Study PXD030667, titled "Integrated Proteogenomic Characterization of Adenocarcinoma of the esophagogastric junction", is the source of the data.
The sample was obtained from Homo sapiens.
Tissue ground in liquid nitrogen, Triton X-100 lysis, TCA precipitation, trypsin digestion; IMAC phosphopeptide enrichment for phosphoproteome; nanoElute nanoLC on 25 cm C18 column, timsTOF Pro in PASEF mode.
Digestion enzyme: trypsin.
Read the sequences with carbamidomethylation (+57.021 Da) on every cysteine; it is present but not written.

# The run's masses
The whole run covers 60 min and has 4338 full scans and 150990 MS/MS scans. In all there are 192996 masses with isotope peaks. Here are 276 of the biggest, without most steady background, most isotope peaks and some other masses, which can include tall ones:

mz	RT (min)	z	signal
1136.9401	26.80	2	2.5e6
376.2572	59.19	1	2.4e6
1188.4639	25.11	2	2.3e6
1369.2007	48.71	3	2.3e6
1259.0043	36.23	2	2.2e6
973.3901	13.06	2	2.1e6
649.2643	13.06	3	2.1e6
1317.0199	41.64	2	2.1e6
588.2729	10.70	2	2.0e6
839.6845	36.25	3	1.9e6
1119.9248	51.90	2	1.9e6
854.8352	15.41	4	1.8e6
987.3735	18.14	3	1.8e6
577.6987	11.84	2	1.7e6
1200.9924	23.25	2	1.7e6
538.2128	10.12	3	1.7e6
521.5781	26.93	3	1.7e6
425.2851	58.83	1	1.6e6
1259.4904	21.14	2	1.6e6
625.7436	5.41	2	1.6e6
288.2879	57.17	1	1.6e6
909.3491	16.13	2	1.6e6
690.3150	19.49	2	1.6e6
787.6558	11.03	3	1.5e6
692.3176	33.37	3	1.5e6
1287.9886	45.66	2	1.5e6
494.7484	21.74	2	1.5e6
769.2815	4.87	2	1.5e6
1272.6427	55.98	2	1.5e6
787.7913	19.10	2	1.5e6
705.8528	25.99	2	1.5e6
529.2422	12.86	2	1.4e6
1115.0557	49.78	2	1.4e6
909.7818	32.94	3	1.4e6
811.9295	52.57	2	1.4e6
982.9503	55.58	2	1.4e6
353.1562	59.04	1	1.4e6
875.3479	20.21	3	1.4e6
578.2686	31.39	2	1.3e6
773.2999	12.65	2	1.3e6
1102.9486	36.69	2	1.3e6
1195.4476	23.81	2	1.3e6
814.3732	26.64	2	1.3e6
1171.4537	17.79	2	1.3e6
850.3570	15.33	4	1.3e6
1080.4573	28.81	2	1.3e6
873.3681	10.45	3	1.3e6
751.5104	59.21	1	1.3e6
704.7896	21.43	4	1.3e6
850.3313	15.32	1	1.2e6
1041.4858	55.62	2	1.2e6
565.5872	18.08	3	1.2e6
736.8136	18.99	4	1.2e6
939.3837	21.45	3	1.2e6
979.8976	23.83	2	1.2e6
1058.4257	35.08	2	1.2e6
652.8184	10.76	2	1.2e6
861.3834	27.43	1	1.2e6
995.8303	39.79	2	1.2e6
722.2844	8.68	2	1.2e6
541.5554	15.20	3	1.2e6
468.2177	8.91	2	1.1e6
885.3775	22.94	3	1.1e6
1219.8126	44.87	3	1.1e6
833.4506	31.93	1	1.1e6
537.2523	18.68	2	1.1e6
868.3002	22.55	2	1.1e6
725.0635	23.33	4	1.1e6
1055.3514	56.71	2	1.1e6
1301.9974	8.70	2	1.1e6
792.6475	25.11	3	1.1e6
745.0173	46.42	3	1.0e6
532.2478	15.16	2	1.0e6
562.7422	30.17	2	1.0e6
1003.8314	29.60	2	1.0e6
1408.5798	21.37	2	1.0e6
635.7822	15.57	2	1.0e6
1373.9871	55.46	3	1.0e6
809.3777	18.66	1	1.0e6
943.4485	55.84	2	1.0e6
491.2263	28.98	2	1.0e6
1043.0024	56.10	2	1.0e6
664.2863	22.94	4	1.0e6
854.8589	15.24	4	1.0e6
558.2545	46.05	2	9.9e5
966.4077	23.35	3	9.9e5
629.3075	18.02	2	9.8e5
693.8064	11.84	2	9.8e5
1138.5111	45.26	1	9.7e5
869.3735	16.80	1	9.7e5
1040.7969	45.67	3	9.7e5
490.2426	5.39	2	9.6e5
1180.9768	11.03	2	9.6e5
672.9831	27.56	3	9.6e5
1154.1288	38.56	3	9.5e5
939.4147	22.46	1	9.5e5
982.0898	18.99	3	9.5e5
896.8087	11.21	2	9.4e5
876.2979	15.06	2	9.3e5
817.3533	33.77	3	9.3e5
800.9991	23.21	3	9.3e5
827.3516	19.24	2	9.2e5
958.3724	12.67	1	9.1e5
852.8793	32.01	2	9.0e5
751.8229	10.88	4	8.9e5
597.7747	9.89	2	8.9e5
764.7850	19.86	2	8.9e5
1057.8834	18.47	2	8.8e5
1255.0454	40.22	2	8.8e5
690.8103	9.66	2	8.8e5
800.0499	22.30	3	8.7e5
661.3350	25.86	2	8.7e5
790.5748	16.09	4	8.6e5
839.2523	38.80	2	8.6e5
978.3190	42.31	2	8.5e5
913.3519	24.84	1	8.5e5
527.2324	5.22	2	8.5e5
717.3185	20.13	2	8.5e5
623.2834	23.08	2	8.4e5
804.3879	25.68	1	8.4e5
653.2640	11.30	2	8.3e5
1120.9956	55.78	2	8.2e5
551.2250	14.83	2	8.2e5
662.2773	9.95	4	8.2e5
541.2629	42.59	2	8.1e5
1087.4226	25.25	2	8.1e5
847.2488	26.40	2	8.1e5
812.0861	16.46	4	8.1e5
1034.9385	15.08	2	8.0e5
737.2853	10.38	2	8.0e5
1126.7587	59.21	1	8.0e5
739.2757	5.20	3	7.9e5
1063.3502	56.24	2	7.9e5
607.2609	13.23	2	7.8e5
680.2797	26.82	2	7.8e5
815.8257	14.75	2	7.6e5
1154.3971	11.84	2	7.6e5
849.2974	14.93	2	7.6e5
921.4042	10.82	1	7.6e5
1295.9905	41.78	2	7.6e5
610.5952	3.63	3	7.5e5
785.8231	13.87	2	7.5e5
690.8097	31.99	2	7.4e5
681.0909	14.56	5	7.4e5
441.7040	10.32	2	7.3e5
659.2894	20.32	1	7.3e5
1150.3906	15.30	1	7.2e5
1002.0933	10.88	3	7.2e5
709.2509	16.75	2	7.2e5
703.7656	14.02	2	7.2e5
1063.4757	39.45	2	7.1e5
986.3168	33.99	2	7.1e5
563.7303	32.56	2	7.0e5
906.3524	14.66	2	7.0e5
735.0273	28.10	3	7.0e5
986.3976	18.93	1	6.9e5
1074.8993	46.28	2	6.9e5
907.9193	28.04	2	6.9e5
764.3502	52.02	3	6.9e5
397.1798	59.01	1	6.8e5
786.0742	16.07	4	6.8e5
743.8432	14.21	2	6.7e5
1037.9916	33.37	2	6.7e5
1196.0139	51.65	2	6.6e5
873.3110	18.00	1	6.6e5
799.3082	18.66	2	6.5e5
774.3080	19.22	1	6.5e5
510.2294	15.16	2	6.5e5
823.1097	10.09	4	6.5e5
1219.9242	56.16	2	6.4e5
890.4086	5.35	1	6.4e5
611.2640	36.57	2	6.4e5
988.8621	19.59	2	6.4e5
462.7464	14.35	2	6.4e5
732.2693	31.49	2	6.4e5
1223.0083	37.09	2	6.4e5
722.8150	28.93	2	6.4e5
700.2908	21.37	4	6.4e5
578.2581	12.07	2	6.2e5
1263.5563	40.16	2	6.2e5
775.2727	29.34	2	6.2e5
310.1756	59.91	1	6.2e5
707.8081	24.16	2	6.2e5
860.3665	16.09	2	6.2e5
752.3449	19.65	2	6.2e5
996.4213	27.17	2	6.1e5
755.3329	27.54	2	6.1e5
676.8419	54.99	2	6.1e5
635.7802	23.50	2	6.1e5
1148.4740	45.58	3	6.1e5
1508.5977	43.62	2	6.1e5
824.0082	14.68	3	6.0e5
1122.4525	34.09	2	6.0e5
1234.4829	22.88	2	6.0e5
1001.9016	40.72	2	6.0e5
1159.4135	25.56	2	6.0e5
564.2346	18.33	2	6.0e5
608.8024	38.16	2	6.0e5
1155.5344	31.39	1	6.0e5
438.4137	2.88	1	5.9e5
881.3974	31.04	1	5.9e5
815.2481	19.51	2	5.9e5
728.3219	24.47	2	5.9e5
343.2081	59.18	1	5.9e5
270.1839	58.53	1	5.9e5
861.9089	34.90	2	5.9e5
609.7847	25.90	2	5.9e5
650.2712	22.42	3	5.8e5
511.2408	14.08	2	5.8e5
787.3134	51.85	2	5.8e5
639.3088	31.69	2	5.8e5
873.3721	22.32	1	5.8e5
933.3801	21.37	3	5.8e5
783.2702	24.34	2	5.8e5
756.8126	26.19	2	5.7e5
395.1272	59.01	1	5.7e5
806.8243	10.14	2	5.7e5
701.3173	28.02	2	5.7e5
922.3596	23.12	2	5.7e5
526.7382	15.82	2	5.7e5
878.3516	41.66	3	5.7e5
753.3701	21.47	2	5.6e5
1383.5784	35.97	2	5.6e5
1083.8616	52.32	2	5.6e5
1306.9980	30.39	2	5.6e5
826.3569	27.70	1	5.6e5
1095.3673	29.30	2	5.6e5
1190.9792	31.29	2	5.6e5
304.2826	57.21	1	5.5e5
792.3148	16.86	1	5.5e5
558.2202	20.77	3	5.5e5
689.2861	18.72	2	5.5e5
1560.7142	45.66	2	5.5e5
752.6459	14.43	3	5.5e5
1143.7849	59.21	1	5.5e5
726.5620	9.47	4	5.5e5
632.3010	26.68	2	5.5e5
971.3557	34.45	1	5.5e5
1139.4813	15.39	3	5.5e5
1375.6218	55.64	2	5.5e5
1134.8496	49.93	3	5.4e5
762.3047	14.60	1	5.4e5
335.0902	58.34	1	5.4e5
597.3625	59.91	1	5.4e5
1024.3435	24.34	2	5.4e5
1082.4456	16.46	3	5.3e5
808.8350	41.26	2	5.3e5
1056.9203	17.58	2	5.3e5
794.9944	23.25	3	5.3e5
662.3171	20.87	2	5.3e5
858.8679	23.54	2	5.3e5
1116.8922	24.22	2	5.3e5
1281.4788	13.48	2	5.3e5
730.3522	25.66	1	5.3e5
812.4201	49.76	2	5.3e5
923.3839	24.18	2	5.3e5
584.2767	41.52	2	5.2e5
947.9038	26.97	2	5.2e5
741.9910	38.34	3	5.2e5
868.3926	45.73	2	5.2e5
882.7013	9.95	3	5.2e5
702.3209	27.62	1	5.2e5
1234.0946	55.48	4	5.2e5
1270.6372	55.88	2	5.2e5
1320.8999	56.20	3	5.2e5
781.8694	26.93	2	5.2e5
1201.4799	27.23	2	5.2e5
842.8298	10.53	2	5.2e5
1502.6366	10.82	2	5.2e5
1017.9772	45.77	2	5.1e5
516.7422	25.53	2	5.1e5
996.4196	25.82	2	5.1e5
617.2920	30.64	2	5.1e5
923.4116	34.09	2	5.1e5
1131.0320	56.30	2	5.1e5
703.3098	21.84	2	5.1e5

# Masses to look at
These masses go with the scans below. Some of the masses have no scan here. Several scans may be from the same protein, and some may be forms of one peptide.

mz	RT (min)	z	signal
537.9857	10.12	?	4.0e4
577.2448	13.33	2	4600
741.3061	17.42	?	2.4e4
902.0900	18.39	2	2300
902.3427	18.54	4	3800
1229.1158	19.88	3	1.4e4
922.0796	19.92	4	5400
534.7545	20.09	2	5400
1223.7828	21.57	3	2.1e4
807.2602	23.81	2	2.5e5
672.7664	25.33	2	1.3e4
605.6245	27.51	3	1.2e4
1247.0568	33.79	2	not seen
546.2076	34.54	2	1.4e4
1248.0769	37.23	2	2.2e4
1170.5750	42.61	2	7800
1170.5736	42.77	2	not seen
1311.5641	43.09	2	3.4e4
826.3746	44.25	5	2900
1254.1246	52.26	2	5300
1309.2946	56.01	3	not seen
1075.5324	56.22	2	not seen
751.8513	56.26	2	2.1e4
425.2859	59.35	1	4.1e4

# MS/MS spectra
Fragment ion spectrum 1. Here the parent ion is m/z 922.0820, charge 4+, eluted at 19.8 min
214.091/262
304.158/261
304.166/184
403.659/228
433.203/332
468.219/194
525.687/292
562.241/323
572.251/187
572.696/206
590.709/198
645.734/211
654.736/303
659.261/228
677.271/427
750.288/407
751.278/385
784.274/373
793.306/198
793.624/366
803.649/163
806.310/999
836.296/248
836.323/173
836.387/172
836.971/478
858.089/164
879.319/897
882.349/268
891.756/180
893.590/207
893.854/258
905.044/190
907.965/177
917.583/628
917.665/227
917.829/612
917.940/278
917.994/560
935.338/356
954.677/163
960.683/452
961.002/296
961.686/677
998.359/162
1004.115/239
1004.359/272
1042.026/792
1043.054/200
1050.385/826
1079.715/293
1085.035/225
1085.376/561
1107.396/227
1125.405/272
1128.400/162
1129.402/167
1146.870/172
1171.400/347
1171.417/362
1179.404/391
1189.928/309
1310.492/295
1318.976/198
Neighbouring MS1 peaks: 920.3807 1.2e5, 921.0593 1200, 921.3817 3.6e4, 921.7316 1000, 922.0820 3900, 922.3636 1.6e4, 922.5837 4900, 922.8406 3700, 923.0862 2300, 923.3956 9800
Identified fragments:
304.158 → y2
403.659 → y6(2+)
433.203 → y3
525.687 → y8(2+)
562.241 → y4
645.734 → y10-18(2+)
654.736 → y10(2+)
659.261 → y5-18
677.271 → y5
750.288 → b19(3+)
793.306 → b20(3+)
806.310 → y6
836.296 → b21(3+)
879.319 → b22(3+)
882.349 → b16-98(2+)
917.583 → p-18(4+)
917.665 → b23(3+)
917.829 → p-17(4+)
917.994 → b23(3+)+i
960.683 → b24(3+)
1042.026 → b26(3+)
1050.385 → y8
1085.035 → b27(3+)
1085.376 → b27(3+)+i
1146.870 → y18(2+)
Interpretation: M(ox)HNLHGTKPPPS(ph)EGS(ph)DEEEEEEDEEDEEER (very low); else M(ox)HNLHGT(ph)KPPPSEGS(ph)DEEEEEEDEEDEEER (very low); else M(ox)HNLHGT(ph)KPPPS(ph)EGSDEEEEEEDEEDEEER (very low)
Localization is not certain.
From: Glutamate-rich WD repeat-containing protein 1 (GRWD1, Q9BQ67)

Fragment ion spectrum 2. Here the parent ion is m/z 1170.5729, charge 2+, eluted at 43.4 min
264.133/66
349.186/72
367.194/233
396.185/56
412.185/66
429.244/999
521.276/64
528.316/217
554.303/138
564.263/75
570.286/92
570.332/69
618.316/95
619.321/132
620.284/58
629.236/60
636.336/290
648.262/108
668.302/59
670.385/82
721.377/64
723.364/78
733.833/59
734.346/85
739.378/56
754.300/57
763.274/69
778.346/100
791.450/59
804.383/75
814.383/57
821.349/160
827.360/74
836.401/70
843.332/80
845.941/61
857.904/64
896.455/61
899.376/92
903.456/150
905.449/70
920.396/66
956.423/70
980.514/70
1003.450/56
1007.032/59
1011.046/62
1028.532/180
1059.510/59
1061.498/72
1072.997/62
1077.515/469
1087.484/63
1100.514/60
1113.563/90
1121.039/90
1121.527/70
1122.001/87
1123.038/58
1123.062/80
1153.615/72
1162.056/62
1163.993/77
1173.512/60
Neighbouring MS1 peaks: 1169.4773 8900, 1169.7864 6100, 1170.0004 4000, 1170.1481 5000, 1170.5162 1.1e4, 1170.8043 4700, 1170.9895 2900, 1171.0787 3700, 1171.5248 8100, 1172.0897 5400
Identified fragments:
367.194 → int(PPAT)
429.244 → y5
528.316 → y6
670.385 → y8
721.377 → b8
1028.532 → y23-98(2+)
1077.515 → y23(2+)
1153.615 → y13
1162.056 → p-17(2+)
Interpretation: SVPPATPATPTS(ph)PATVDAAVPGAGK (low); else SVPPATPAT(ph)PTSPATVDAAVPGAGK (very low); else SVPPAT(ph)PATPTSPATVDAAVPGAGK (very low); else SVPPATPATPT(ph)SPATVDAAVPGAGK (very low)
Localization is not certain.
From: Phostensin (PPP1R18, Q6NYC8)

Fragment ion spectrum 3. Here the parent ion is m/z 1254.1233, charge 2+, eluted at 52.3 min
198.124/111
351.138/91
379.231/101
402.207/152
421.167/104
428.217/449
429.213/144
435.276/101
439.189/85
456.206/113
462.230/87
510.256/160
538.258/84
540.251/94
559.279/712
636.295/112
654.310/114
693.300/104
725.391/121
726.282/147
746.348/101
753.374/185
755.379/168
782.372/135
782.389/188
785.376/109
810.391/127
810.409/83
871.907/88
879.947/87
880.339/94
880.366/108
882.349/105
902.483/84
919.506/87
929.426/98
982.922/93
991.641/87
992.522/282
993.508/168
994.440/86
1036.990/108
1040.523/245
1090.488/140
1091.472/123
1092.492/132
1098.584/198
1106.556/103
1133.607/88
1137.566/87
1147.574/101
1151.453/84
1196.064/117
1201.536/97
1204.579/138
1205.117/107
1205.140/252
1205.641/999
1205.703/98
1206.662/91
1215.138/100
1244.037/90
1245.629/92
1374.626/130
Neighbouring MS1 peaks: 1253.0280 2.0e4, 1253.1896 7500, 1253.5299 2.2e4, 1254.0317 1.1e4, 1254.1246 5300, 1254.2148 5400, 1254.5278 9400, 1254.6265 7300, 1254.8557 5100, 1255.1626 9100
Identified fragments:
198.124 → b2-18
428.217 → b4
462.230 → y4
559.279 → y5
636.295 → b6-18
654.310 → b6
726.282 → y6
753.374 → b7
782.372 → y8-98
810.391 → b8
880.366 → y8
992.522 → y10-98
1040.523 → y20(2+)
1090.488 → y10
1133.607 → b11
1137.566 → y22-18(2+)
1201.536 → y11-17
1205.140 → p-98(2+)
1245.629 → p-17(2+)
1374.626 → y13
Interpretation: SKPDPEVGPLLGVQPLPGS(ph)PTADR (fairly high)
From: Zinc finger and BTB domain-containing protein 3 (ZBTB3, Q9H5J0)

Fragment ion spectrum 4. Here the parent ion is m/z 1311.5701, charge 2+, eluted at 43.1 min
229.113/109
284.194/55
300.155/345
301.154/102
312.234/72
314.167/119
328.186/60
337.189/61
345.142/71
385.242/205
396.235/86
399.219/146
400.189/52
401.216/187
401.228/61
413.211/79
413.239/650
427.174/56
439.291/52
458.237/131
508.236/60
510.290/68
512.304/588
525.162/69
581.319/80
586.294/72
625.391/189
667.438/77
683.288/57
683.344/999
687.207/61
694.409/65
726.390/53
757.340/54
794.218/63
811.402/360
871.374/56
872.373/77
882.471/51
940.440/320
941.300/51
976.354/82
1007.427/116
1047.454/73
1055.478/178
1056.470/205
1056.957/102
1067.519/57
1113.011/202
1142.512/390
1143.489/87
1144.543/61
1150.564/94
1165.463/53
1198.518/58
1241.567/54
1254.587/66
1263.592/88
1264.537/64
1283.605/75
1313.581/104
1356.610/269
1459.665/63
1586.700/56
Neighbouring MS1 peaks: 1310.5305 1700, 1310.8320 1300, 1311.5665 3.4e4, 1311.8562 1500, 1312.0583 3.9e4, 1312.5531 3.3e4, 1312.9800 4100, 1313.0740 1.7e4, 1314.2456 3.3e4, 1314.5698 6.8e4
Identified fragments:
300.155 → b3
385.242 → a4
401.216 → y3
413.239 → b4
458.237 → y4
512.304 → b5
525.162 → int(IS(ph)DE)
586.294 → y5
625.391 → b6
683.344 → y6
694.409 → b7-98
811.402 → y7
940.440 → y8
1055.478 → y9
1056.470 → y19-98(2+)
1067.519 → b10-98
1113.011 → y20-98(2+)
1142.512 → y10
1241.567 → y11
1283.605 → b12-98
1356.610 → y12
1586.700 → y14
Interpretation: VEAIVIS(ph)DEETDVSDEQPQGPER (fairly high); else VEAIVISDEET(ph)DVSDEQPQGPER (very low)
Localization is not certain.
From: Zinc finger and BTB domain-containing protein 3 (ZBTB3, Q9H5J0)

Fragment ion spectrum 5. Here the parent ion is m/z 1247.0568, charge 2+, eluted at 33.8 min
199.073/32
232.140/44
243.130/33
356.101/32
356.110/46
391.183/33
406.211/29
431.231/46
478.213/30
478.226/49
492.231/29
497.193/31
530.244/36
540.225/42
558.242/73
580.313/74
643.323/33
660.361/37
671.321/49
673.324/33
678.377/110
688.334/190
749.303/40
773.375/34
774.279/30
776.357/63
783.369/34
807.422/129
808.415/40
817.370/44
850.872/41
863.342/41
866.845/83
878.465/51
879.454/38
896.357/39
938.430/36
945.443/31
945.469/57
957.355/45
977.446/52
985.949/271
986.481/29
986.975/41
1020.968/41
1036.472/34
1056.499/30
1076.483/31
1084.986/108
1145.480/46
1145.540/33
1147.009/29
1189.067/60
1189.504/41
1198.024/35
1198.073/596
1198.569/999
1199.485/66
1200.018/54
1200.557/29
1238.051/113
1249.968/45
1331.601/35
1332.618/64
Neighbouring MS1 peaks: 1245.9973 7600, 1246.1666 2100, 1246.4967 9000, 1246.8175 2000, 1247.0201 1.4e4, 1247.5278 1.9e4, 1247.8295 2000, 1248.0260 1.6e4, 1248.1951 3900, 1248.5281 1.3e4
Identified fragments:
232.140 → y2
243.130 → int(LE)
431.231 → y4
671.321 → y7-17
678.377 → b7-98
688.334 → y7
776.357 → b7
807.422 → b8-98
817.370 → y8
850.872 → y17-17(2+)
878.465 → b9-98
945.469 → y9
977.446 → y20-17(2+)
985.949 → y20(2+)
1056.499 → y10-18
1084.986 → y22-98(2+)
1145.540 → y11
1198.073 → p-98(2+)
1198.569 → p-98(2+)+i
1238.051 → p-18(2+)
1331.601 → y13
Interpretation: LLES(ph)PGVEAGEGEAEKEEAGAQGR (high)
From: Phostensin (PPP1R18, Q6NYC8)

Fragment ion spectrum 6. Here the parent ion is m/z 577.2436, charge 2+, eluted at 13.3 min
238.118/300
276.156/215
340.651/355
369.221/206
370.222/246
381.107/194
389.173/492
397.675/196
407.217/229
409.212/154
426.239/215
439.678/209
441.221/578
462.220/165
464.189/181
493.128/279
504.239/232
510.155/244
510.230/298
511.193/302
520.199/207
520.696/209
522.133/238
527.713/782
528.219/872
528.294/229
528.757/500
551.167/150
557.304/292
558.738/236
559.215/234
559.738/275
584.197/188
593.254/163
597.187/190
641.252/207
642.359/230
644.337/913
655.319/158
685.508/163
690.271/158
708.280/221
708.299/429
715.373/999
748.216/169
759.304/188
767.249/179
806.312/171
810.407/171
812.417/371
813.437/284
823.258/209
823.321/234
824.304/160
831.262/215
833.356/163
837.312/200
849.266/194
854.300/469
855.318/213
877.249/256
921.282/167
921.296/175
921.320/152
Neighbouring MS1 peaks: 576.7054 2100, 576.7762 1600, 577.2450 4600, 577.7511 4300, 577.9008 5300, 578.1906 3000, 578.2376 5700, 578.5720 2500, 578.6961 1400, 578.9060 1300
Identified fragments:
369.221 → y3
441.221 → y9-98(2+)
510.155 → b5
557.304 → y5
597.187 → b6
644.337 → y6
715.373 → y7
767.249 → b8-18
812.417 → y8
Interpretation: SSS(ph)PASTSPPR (medium); else SS(ph)SPASTSPPR (very low); else S(ph)SSPASTSPPR (very low)
Localization is not certain.
From: T-complex protein 11-like protein 2 (TCP11L2, Q8N4U5)

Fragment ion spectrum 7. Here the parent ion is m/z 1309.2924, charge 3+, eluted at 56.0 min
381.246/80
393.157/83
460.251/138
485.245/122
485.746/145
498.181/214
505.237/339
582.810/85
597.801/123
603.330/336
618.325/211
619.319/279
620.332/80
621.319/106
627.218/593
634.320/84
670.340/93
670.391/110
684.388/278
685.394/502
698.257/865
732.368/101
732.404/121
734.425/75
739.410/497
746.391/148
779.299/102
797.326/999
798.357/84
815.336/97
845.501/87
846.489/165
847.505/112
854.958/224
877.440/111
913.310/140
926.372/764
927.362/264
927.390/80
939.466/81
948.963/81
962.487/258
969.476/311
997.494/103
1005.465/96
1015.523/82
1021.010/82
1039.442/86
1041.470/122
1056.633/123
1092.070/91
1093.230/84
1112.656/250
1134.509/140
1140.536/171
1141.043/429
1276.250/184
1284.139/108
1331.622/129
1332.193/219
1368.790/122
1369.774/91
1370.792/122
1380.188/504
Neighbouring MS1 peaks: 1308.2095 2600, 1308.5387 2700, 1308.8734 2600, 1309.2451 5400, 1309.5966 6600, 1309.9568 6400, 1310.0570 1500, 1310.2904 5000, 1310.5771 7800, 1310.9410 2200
Identified fragments:
460.251 → int(PPPPA)
485.245 → y9(2+)
485.746 → y9(2+)+i
498.181 → b4
597.801 → y11(2+)
603.330 → y5
627.218 → b5
698.257 → b6
732.368 → y14(2+)
797.326 → b7
926.372 → b8
969.476 → y9
1039.442 → b9
1380.188 → y27(2+)
Interpretation: (pyro)-QQEEEAVELQPPPPAPLS(ph)PPPPAPTAPQPPGDPLMSR (fairly high)
From: Phostensin (PPP1R18, Q6NYC8)

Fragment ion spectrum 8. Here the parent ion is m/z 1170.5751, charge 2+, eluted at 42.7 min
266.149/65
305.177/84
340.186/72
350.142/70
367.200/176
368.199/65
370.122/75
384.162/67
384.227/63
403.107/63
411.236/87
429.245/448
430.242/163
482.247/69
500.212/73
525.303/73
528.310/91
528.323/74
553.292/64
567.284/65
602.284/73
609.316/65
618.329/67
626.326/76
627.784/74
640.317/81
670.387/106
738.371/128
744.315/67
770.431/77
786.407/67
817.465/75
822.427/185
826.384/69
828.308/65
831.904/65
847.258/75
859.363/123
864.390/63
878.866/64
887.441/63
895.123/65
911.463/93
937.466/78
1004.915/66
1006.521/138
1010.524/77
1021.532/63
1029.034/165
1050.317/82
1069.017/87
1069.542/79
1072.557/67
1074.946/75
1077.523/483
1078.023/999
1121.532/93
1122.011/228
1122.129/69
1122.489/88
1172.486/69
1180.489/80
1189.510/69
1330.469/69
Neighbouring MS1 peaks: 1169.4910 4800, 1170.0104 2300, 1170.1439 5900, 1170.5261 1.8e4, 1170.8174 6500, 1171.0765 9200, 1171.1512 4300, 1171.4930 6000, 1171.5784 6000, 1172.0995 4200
Identified fragments:
266.149 → b3-18
429.245 → y5
525.303 → a6
528.310 → y6
553.292 → b6
670.387 → y8
822.427 → b9
1069.017 → y23-17(2+)
1077.523 → y23(2+)
1078.023 → y23(2+)+i
Interpretation: SVPPATPATPTS(ph)PATVDAAVPGAGK (low); else SVPPATPATPTSPAT(ph)VDAAVPGAGK (very low); else SVPPATPATPT(ph)SPATVDAAVPGAGK (very low)
Localization is not certain.
From: Phostensin (PPP1R18, Q6NYC8)

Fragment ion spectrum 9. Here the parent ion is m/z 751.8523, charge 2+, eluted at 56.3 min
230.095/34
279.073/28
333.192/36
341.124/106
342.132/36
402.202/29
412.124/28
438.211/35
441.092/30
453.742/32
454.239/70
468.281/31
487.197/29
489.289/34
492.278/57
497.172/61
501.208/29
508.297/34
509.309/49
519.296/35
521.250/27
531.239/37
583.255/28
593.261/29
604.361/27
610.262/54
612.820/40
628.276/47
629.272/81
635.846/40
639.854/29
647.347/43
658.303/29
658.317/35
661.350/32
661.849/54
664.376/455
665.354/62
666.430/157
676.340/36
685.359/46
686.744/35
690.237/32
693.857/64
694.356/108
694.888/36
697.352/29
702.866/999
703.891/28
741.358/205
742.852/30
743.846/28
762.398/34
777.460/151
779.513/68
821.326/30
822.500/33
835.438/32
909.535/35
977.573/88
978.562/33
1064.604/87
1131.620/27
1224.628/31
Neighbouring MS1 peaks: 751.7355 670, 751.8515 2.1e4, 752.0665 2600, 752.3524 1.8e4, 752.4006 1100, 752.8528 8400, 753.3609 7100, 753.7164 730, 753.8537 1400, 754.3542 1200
Identified fragments:
279.073 → b2
341.124 → b3-98
454.239 → y4
489.289 → y9(2+)
509.309 → int(PLLNA)
612.820 → y11(2+)
628.276 → b6-98
647.347 → y6-17
658.317 → int(PCSSLL)
661.350 → y12(2+)
664.376 → y6
702.866 → p-98(2+)
741.358 → b7-98
742.852 → p-18(2+)
777.460 → y7
821.326 → b7-18
977.573 → y9
1064.604 → y10
1224.628 → y11
Interpretation: T(ph)PCSSLLPLLNAH (high)
From: Isoform 3 of SPATS2-like protein (SPATS2L, Q9NUQ6-3) (or a close relative)

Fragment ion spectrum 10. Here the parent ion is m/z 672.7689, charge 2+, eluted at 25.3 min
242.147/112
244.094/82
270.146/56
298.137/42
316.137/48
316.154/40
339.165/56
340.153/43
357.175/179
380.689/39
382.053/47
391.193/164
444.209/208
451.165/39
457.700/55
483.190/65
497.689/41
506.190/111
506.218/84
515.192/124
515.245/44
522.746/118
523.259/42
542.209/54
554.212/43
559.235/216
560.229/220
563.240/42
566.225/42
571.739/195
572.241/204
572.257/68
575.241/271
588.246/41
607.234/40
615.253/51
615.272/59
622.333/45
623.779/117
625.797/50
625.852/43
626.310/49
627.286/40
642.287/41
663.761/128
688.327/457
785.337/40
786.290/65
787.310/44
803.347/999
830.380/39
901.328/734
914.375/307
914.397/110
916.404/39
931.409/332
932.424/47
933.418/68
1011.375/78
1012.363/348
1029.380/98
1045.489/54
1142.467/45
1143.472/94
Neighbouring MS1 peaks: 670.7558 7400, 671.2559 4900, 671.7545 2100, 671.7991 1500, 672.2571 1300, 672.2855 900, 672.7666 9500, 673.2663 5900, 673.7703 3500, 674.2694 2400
Identified fragments:
242.147 → int(LQ)
244.094 → int(QD)
298.137 → b3-18
316.154 → b3
357.175 → int(DLQ)
391.193 → y3
444.209 → b4
451.165 → y7(2+)
506.190 → y8-18(2+)
506.218 → y4
515.192 → y8(2+)
522.746 → y9-98(2+)
542.209 → b5-17
559.235 → b5
571.739 → y9(2+)
572.241 → y9(2+)+i
575.241 → y5-98
623.779 → p-98(2+)
663.761 → p-18(2+)
688.327 → y6-98
786.290 → y6
803.347 → y7-98
901.328 → y7
931.409 → y8-98
1011.375 → y8-18
1012.363 → y8-17
1029.380 → y8
1142.467 → y9
Interpretation: SDLQDIS(ph)DSER (high)
From: Cyclin-dependent kinase 11A (CDK11A, Q9UQ88) (or a close relative)

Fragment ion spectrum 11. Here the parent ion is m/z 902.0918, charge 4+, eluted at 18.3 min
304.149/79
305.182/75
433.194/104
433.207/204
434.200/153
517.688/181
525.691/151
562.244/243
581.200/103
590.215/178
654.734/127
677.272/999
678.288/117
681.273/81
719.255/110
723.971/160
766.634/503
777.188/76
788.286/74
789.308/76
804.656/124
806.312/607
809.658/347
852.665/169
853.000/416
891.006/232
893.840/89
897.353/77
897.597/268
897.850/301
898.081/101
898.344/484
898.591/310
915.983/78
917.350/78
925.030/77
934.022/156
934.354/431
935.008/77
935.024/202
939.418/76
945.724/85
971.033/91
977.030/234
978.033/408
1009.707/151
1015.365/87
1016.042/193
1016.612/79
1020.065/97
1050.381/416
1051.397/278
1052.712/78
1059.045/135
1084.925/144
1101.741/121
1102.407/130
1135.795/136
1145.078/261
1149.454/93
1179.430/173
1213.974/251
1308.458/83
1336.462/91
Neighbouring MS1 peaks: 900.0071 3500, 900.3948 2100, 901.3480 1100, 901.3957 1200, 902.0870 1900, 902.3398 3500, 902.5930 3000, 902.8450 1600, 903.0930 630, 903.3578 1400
Identified fragments:
433.207 → y3
525.691 → y8(2+)
562.244 → y4
590.215 → y9(2+)
654.734 → y10(2+)
677.272 → y5
719.255 → y11(2+)
766.634 → b20(3+)
806.312 → y6
809.658 → b21(3+)
852.665 → b22(3+)
853.000 → b22(3+)+i
891.006 → b23(3+)
897.597 → p-18(4+)
897.850 → p-17(4+)
917.350 → y7-18
934.022 → b24(3+)
934.354 → b24(3+)+i
977.030 → b25(3+)
1015.365 → b26(3+)
1050.381 → y8
1084.925 → b19(2+)
1149.454 → b20(2+)
1179.430 → y9
1213.974 → b21(2+)
1308.458 → y10
Interpretation: M(ox)HNLHGTKPPPS(ph)EGSDEEEEEEDEEDEEER (very low); else M(ox)HNLHGT(ph)KPPPSEGSDEEEEEEDEEDEEER (very low); else M(ox)HNLHGTKPPPSEGS(ph)DEEEEEEDEEDEEER (very low)
Localization is not certain.
From: Glutamate-rich WD repeat-containing protein 1 (GRWD1, Q9BQ67)

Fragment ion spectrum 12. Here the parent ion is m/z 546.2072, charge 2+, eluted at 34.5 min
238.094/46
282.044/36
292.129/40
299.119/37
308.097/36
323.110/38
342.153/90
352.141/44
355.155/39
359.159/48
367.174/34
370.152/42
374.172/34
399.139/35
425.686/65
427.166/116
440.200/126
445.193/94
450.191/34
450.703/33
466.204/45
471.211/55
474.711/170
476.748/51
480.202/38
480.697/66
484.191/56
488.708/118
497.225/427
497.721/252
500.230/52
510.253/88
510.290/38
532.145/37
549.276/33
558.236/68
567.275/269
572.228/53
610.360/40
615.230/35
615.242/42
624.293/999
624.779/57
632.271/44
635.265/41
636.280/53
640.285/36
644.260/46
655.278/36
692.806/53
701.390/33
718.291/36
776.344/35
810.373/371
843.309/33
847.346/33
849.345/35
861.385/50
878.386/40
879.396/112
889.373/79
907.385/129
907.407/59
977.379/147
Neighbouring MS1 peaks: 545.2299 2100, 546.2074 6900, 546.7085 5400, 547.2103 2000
Identified fragments:
282.044 → b2
292.129 → int(GFS)
370.152 → b3-98
427.166 → b4-98
440.200 → y8-98(2+)
484.191 → b5-98
497.225 → p-98(2+)
510.253 → y4
567.275 → y5
624.293 → y6
718.291 → b7-98
810.373 → y7
879.396 → y8-98
977.379 → y8
Interpretation: NS(ph)WGGFSEK (high)
From: Atlastin-1 (ATL1, Q8WXF7)

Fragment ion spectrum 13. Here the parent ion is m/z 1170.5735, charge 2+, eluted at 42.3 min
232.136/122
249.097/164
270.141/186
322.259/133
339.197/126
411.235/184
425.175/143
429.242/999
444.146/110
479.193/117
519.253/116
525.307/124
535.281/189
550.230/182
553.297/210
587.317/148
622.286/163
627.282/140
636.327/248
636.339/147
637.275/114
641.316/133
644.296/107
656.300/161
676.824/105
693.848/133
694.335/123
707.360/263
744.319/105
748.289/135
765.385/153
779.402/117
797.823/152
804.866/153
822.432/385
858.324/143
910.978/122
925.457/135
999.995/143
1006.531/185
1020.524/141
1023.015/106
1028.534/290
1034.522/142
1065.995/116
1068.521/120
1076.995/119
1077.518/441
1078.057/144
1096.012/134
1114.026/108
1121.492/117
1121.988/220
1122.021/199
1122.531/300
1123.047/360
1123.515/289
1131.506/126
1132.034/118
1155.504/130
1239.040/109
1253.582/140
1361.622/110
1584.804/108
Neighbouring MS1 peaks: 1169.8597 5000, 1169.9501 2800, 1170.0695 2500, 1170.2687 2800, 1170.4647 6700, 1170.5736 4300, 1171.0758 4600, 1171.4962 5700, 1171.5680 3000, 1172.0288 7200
Identified fragments:
270.141 → int(PAT)
339.197 → int(AAVP)
429.242 → y5
535.281 → b6-18
553.297 → b6
822.432 → b9
1020.524 → b11
1028.534 → y23-98(2+)
1068.521 → y23-18(2+)
1077.518 → y23(2+)
1078.057 → y24-98(2+)
Interpretation: SVPPATPATPTS(ph)PATVDAAVPGAGK (low); else SVPPATPATPTSPAT(ph)VDAAVPGAGK (very low); else SVPPATPATPT(ph)SPATVDAAVPGAGK (very low)
Localization is not certain.
From: Phostensin (PPP1R18, Q6NYC8)

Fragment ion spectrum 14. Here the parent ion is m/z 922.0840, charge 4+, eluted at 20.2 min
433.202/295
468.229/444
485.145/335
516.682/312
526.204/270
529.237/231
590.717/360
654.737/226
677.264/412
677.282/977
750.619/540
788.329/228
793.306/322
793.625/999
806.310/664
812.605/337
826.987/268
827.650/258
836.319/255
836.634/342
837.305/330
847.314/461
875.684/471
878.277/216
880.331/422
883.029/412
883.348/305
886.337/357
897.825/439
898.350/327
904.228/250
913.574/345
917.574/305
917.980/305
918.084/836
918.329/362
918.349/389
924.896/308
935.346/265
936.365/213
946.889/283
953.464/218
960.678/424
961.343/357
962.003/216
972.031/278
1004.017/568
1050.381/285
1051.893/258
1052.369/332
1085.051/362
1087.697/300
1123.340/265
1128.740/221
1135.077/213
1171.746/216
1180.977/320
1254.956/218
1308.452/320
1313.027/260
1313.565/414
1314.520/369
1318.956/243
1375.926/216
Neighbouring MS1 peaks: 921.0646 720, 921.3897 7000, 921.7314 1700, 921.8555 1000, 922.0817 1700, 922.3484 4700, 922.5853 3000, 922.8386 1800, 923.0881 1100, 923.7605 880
Identified fragments:
433.202 → y3
468.229 → b8(2+)
516.682 → y8-18(2+)
654.737 → y10(2+)
677.282 → y5
793.306 → b20(3+)
806.310 → y6
836.319 → b21(3+)
917.574 → p-18(4+)
918.329 → y7-17
935.346 → y7
946.889 → b17-98(2+)
960.678 → b24(3+)
961.343 → y15-18(2+)
1050.381 → y8
1051.893 → b18-17(2+)
1085.051 → b27(3+)
1308.452 → y10
1375.926 → y22(2+)
Interpretation: M(ox)HNLHGTKPPPS(ph)EGS(ph)DEEEEEEDEEDEEER (low); else M(ox)HNLHGT(ph)KPPPS(ph)EGSDEEEEEEDEEDEEER (very low); else M(ox)HNLHGT(ph)KPPPSEGS(ph)DEEEEEEDEEDEEER (very low)
Localization is not certain.
From: Glutamate-rich WD repeat-containing protein 1 (GRWD1, Q9BQ67)

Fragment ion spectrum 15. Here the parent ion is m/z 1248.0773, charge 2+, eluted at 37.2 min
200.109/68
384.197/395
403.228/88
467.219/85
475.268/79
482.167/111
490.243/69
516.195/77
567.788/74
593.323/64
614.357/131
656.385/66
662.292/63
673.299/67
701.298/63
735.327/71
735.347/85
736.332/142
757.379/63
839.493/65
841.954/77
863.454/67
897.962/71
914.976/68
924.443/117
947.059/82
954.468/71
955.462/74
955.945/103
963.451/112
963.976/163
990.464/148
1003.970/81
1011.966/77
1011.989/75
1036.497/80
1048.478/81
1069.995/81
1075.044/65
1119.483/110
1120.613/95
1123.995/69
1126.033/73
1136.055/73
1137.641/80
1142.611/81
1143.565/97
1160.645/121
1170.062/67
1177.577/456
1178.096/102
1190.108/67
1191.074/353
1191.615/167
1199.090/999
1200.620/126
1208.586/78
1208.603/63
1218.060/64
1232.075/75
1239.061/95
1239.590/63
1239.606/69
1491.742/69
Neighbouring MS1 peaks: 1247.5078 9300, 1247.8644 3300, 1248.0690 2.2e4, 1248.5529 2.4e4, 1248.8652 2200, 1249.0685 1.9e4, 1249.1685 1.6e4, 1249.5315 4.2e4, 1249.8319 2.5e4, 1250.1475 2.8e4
Identified fragments:
384.197 → b4-98
482.167 → b4
490.243 → y4
662.292 → y6
735.327 → b6
757.379 → y7-18
954.468 → b19-98(2+)
990.464 → y9
1011.989 → b20-98(2+)
1126.033 → b22-98(2+)
1199.090 → p-98(2+)
1239.061 → p-18(2+)
Interpretation: RGTS(ph)PRPPEGGLGYSQLGDDDLK (fairly high)
From: Cyclin-dependent kinase 11A (CDK11A, Q9UQ88) (or a close relative)

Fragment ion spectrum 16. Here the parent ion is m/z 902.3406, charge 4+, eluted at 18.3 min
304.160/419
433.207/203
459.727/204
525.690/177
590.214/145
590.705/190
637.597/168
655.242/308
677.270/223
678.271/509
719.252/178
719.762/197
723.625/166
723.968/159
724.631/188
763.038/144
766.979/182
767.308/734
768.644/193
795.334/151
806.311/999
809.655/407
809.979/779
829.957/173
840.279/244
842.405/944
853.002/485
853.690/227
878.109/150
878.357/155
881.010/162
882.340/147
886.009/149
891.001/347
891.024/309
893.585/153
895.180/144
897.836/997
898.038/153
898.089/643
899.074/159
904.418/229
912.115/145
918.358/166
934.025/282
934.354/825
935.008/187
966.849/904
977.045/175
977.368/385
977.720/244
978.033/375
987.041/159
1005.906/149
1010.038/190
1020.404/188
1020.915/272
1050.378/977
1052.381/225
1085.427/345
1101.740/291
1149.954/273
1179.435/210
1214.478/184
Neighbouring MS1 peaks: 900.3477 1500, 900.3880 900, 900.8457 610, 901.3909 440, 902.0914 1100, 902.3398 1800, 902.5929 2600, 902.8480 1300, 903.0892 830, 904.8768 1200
Identified fragments:
304.160 → y2
433.207 → y3
525.690 → y8(2+)
590.214 → y9(2+)
637.597 → b17(3+)
677.270 → y5
678.271 → y5+i
719.252 → y11(2+)
723.625 → b19(3+)
806.311 → y6
809.655 → b21(3+)
891.001 → b23(3+)
897.836 → p-17(4+)
898.089 → p-17(4+)+i
934.025 → b24(3+)
934.354 → b24(3+)+i
977.045 → b25(3+)
1020.404 → b18(2+)
1050.378 → y8
1179.435 → y9
Interpretation: M(ox)HNLHGT(ph)KPPPSEGSDEEEEEEDEEDEEER picked at isotope +1 (very low); else M(ox)HNLHGTKPPPS(ph)EGSDEEEEEEDEEDEEER picked at isotope +1 (very low); else M(ox)HNLHGTKPPPSEGS(ph)DEEEEEEDEEDEEER picked at isotope +1 (very low); else M(ox)HN(deam)LHGT(ph)KPPPSEGSDEEEEEEDEEDEEER (very low)
From: Glutamate-rich WD repeat-containing protein 1 (GRWD1, Q9BQ67)

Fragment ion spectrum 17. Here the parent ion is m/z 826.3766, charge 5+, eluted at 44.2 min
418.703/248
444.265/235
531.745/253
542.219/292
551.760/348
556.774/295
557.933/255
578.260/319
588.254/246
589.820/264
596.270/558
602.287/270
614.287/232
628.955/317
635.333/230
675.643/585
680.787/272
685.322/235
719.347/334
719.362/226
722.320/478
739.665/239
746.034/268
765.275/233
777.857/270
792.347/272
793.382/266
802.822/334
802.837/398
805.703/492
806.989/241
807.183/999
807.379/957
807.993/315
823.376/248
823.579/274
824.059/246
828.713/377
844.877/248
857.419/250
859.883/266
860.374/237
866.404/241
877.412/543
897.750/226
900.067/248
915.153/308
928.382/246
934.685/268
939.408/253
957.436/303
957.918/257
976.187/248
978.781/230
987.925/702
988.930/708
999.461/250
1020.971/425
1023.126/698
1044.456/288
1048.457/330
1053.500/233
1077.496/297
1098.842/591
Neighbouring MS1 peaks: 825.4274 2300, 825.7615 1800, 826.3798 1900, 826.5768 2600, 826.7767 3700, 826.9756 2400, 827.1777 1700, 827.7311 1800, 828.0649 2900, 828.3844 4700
Identified fragments:
418.703 → y8(2+)
531.745 → y10(2+)
596.270 → y11(2+)
602.287 → y6
614.287 → y18(3+)
719.362 → b8-18
722.320 → y7-17
739.665 → b19(3+)
792.347 → b21(3+)
866.404 → b9
877.412 → y17(2+)
987.925 → b17(2+)
1020.971 → y20(2+)
1044.456 → b18(2+)
1077.496 → y21(2+)
Interpretation: RASGPPGNEHLY(ph)ENLCVLEASPTLHGGEPEPHEGPGSR (medium); else RAS(ph)GPPGNEHLYENLCVLEASPTLHGGEPEPHEGPGSR (very low)
Localization is not certain.
From: Docking protein 3 (DOK3, Q7L591)

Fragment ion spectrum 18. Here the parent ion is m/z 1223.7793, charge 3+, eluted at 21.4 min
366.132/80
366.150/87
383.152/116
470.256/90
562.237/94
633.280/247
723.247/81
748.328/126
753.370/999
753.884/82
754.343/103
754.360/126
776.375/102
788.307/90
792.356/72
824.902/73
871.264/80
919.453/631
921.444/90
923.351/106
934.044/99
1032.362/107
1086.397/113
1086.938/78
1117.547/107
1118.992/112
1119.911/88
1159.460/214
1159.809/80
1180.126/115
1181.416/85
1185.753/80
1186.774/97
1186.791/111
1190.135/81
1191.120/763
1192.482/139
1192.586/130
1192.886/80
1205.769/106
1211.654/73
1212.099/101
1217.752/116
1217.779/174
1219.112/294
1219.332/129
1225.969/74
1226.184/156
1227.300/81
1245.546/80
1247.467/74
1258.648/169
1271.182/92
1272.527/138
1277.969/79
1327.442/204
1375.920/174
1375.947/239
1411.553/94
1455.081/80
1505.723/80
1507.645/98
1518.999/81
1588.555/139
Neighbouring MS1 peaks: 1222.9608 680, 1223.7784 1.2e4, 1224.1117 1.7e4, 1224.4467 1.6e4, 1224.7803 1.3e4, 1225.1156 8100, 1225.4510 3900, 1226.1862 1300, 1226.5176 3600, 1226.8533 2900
Identified fragments:
383.152 → b3
562.237 → y4
788.307 → y6-18
919.453 → b8
923.351 → b16(2+)
1032.362 → y8-18
1191.120 → p-98(3+)
1192.586 → b11-18
1217.779 → p-18(3+)
1327.442 → y21(2+)
1375.947 → y22(2+)
1518.999 → y25(2+)
Interpretation: MHNLHGTKPPPS(ph)EGS(ph)DEEEEEEDEEDEEER (low)
From: Glutamate-rich WD repeat-containing protein 1 (GRWD1, Q9BQ67), if the peptide is right

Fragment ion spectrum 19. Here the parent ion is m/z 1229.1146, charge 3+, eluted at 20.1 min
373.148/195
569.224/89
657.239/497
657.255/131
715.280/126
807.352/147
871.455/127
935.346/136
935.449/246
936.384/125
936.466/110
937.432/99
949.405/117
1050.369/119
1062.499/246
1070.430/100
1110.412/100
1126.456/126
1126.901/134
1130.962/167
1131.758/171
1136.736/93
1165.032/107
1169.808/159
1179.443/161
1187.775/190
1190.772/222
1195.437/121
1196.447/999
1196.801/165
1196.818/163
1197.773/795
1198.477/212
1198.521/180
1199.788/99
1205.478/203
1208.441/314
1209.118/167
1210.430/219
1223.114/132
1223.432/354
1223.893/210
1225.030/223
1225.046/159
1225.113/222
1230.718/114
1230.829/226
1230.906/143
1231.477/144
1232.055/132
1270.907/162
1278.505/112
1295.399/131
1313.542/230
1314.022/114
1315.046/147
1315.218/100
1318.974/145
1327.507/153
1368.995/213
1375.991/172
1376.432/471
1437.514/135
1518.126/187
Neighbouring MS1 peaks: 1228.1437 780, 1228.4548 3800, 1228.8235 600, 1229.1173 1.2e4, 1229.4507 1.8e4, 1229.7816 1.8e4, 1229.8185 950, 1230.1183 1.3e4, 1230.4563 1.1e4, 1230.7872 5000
Identified fragments:
807.352 → b7
871.455 → b8-64
935.346 → y7
935.449 → b8
1050.369 → y8
1179.443 → y9
1196.447 → p-98(3+)
1223.114 → p-18(3+)
1223.432 → p-17(3+)
1375.991 → b23(2+)
1437.514 → y11
Interpretation: M(ox)HNLHGTKPPPS(ph)EGS(ph)DEEEEEEDEEDEEER (low)
From: Glutamate-rich WD repeat-containing protein 1 (GRWD1, Q9BQ67), if the peptide is right

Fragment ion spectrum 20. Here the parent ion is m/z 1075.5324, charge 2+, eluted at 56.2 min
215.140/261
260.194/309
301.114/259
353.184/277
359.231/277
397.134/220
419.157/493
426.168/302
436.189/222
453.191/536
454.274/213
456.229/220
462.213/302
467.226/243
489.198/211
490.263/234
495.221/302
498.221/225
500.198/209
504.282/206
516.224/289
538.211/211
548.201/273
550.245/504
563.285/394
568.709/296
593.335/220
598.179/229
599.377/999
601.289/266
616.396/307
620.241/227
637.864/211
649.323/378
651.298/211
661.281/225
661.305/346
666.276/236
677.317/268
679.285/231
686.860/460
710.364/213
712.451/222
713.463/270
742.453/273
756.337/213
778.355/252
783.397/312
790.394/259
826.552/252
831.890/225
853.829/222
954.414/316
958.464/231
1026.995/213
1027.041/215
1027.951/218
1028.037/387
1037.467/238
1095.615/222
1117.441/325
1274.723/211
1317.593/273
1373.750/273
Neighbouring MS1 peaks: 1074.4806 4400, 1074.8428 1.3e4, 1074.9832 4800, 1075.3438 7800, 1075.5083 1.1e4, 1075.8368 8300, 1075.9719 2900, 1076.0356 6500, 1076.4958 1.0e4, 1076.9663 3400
Identified fragments:
215.140 → b2
260.194 → y2
498.221 → b5-18
516.224 → b5
599.377 → y5
637.864 → y12-98(2+)
661.281 → b6-18
679.285 → b6
686.860 → y12(2+)
712.451 → y6
778.355 → b7
1274.723 → y12-98
Interpretation: LTEGDYVPDS(ph)PALLPIELK (fairly high)
From: Cyclin-dependent kinase 11A (CDK11A, Q9UQ88)

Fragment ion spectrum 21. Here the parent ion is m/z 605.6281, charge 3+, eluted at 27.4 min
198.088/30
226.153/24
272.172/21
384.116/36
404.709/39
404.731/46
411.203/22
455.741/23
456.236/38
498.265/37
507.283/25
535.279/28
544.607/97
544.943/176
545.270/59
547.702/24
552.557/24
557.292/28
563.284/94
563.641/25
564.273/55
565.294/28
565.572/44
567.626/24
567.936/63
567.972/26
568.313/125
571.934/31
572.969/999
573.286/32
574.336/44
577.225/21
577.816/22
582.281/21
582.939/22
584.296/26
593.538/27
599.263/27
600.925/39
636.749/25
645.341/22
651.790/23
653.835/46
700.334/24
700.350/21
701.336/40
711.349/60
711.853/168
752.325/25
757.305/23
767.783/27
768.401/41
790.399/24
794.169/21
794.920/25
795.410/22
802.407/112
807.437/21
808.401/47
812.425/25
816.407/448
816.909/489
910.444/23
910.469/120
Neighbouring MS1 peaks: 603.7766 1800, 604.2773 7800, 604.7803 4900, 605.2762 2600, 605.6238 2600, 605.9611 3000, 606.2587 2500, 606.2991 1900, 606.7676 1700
Identified fragments:
455.741 → y8(2+)
545.270 → y5-18
563.284 → y5
567.936 → y15(3+)
568.313 → y10(2+)
572.969 → p-98(3+)
577.816 → b11-98(2+)
582.281 → b6-98
645.341 → y12-17(2+)
653.835 → y12(2+)
700.334 → y6
711.349 → y13(2+)
795.410 → y7-18
802.407 → y15-98(2+)
807.437 → b8-98
910.469 → y8
Interpretation: LS(ph)LDGNPKPIHGTTER (fairly high)
From: Isoform 3 of SPATS2-like protein (SPATS2L, Q9NUQ6-3) (or a close relative)

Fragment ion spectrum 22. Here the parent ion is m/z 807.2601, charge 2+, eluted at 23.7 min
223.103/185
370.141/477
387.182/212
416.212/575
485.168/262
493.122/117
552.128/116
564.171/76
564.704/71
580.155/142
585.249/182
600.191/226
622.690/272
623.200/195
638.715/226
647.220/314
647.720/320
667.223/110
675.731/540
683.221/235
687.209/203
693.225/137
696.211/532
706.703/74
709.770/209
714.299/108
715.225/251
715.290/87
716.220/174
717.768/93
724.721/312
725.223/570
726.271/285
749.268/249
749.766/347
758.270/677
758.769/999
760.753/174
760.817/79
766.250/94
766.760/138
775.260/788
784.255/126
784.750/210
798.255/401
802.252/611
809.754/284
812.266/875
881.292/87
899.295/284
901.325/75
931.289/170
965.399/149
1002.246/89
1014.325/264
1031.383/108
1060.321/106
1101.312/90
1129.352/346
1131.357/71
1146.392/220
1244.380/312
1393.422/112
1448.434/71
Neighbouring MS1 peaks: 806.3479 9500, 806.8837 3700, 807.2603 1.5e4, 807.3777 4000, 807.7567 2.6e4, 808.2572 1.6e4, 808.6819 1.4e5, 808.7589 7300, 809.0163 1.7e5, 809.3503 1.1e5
Identified fragments: nothing assigned
Interpretation: no reliable match

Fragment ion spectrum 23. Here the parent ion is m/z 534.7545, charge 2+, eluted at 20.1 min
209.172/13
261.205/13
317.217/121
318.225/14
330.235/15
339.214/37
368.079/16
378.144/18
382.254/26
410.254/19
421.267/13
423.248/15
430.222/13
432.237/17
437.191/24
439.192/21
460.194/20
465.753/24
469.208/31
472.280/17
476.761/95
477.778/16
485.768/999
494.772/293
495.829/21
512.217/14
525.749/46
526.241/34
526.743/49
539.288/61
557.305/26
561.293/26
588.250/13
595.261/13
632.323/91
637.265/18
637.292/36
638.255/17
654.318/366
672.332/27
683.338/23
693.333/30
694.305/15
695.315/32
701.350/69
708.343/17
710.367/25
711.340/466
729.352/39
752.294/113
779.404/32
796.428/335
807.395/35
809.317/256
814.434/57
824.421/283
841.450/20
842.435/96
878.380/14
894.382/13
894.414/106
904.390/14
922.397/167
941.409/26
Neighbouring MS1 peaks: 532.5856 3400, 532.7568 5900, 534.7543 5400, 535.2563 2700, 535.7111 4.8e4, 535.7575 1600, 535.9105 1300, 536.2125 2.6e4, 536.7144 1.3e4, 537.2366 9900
Identified fragments:
317.217 → y3
339.214 → b3-98
410.254 → b4-98
432.237 → y4
437.191 → b3
485.768 → p-98(2+)
525.749 → p-18(2+)
526.241 → p-17(2+)
539.288 → b5-98
561.293 → y5
632.323 → y6
637.265 → b5
654.318 → b6-98
701.350 → y7-98
711.340 → b7-98
752.294 → b6
809.317 → b7
814.434 → y8-98
824.421 → b8-98
894.382 → y8-18
904.390 → b8-18
922.397 → b8
Interpretation: RIS(ph)AEDGLK (high)
From: Cyclin-dependent kinase 11A (CDK11A, Q9UQ88) (or a close relative)

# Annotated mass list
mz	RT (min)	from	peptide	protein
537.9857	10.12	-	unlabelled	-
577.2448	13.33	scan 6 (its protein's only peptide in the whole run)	SSS(ph)PASTSPPR (site uncertain)	TCP11L2 (rests on one peptide)
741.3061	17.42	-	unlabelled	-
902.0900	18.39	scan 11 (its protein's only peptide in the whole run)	M(ox)HNLHGTKPPPS(ph)EGSDEEEEEEDEEDEEER (site uncertain)	GRWD1 (rests on one peptide)
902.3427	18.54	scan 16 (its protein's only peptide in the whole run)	M(ox)HNLHGT(ph)KPPPSEGSDEEEEEEDEEDEEER picked at isotope +1 (modification uncertain)	GRWD1 (rests on one peptide)
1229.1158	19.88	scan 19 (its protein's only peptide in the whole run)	M(ox)HNLHGTKPPPS(ph)EGS(ph)DEEEEEEDEEDEEER (uncertain)	GRWD1, if the peptide is right (rests on one peptide)
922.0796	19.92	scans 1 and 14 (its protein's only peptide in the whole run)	M(ox)HNLHGTKPPPS(ph)EGS(ph)DEEEEEEDEEDEEER (site uncertain)	GRWD1 (rests on one peptide)
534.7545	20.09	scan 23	RIS(ph)AEDGLK	CDK11A (or a close relative)
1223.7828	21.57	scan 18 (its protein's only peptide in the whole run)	MHNLHGTKPPPS(ph)EGS(ph)DEEEEEEDEEDEEER (uncertain)	GRWD1, if the peptide is right (rests on one peptide)
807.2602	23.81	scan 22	unlabelled	-
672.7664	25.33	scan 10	SDLQDIS(ph)DSER	CDK11A (or a close relative)
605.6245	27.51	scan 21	LS(ph)LDGNPKPIHGTTER	SPATS2L (or a close relative)
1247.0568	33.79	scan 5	LLES(ph)PGVEAGEGEAEKEEAGAQGR	PPP1R18
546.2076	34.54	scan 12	NS(ph)WGGFSEK	ATL1
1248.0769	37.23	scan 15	RGTS(ph)PRPPEGGLGYSQLGDDDLK	CDK11A (or a close relative)
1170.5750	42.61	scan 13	SVPPATPATPTS(ph)PATVDAAVPGAGK (site uncertain)	PPP1R18
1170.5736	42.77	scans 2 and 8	SVPPATPATPTS(ph)PATVDAAVPGAGK (site uncertain)	PPP1R18
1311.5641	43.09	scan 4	VEAIVIS(ph)DEETDVSDEQPQGPER (site uncertain)	ZBTB3
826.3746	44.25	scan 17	RASGPPGNEHLY(ph)ENLCVLEASPTLHGGEPEPHEGPGSR (site uncertain)	DOK3
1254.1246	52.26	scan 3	SKPDPEVGPLLGVQPLPGS(ph)PTADR	ZBTB3
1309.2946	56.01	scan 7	(pyro)-QQEEEAVELQPPPPAPLS(ph)PPPPAPTAPQPPGDPLMSR	PPP1R18
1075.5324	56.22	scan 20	LTEGDYVPDS(ph)PALLPIELK	CDK11A
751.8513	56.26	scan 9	T(ph)PCSSLLPLLNAH	SPATS2L (or a close relative)
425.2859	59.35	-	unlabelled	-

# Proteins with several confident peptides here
- Scans 2, 5, 7, 8 and 13: 3 peptides of Phostensin (PPP1R18, Q6NYC8). These scans cover residues 365-388, 415-451 and 479-503 of its 613 residues.
- Scans 3 and 4: 2 peptides of Zinc finger and BTB domain-containing protein 3 (ZBTB3, Q9H5J0). These scans cover residues 356-378 and 531-554 of its 574 residues.
- Scans 9 and 21: 2 peptides of Isoform 3 of SPATS2-like protein (SPATS2L, Q9NUQ6-3). These scans cover residues 188-203 and 395-407 of its 588 residues. Each could also come from a close relative.
- Scans 10, 15, 20 and 23: 4 peptides of Cyclin-dependent kinase 11A (CDK11A, Q9UQ88). These scans cover residues 265-275, 389-407, 699-707 and 737-759 of its 783 residues. 3 of the peptides could also come from a close relative.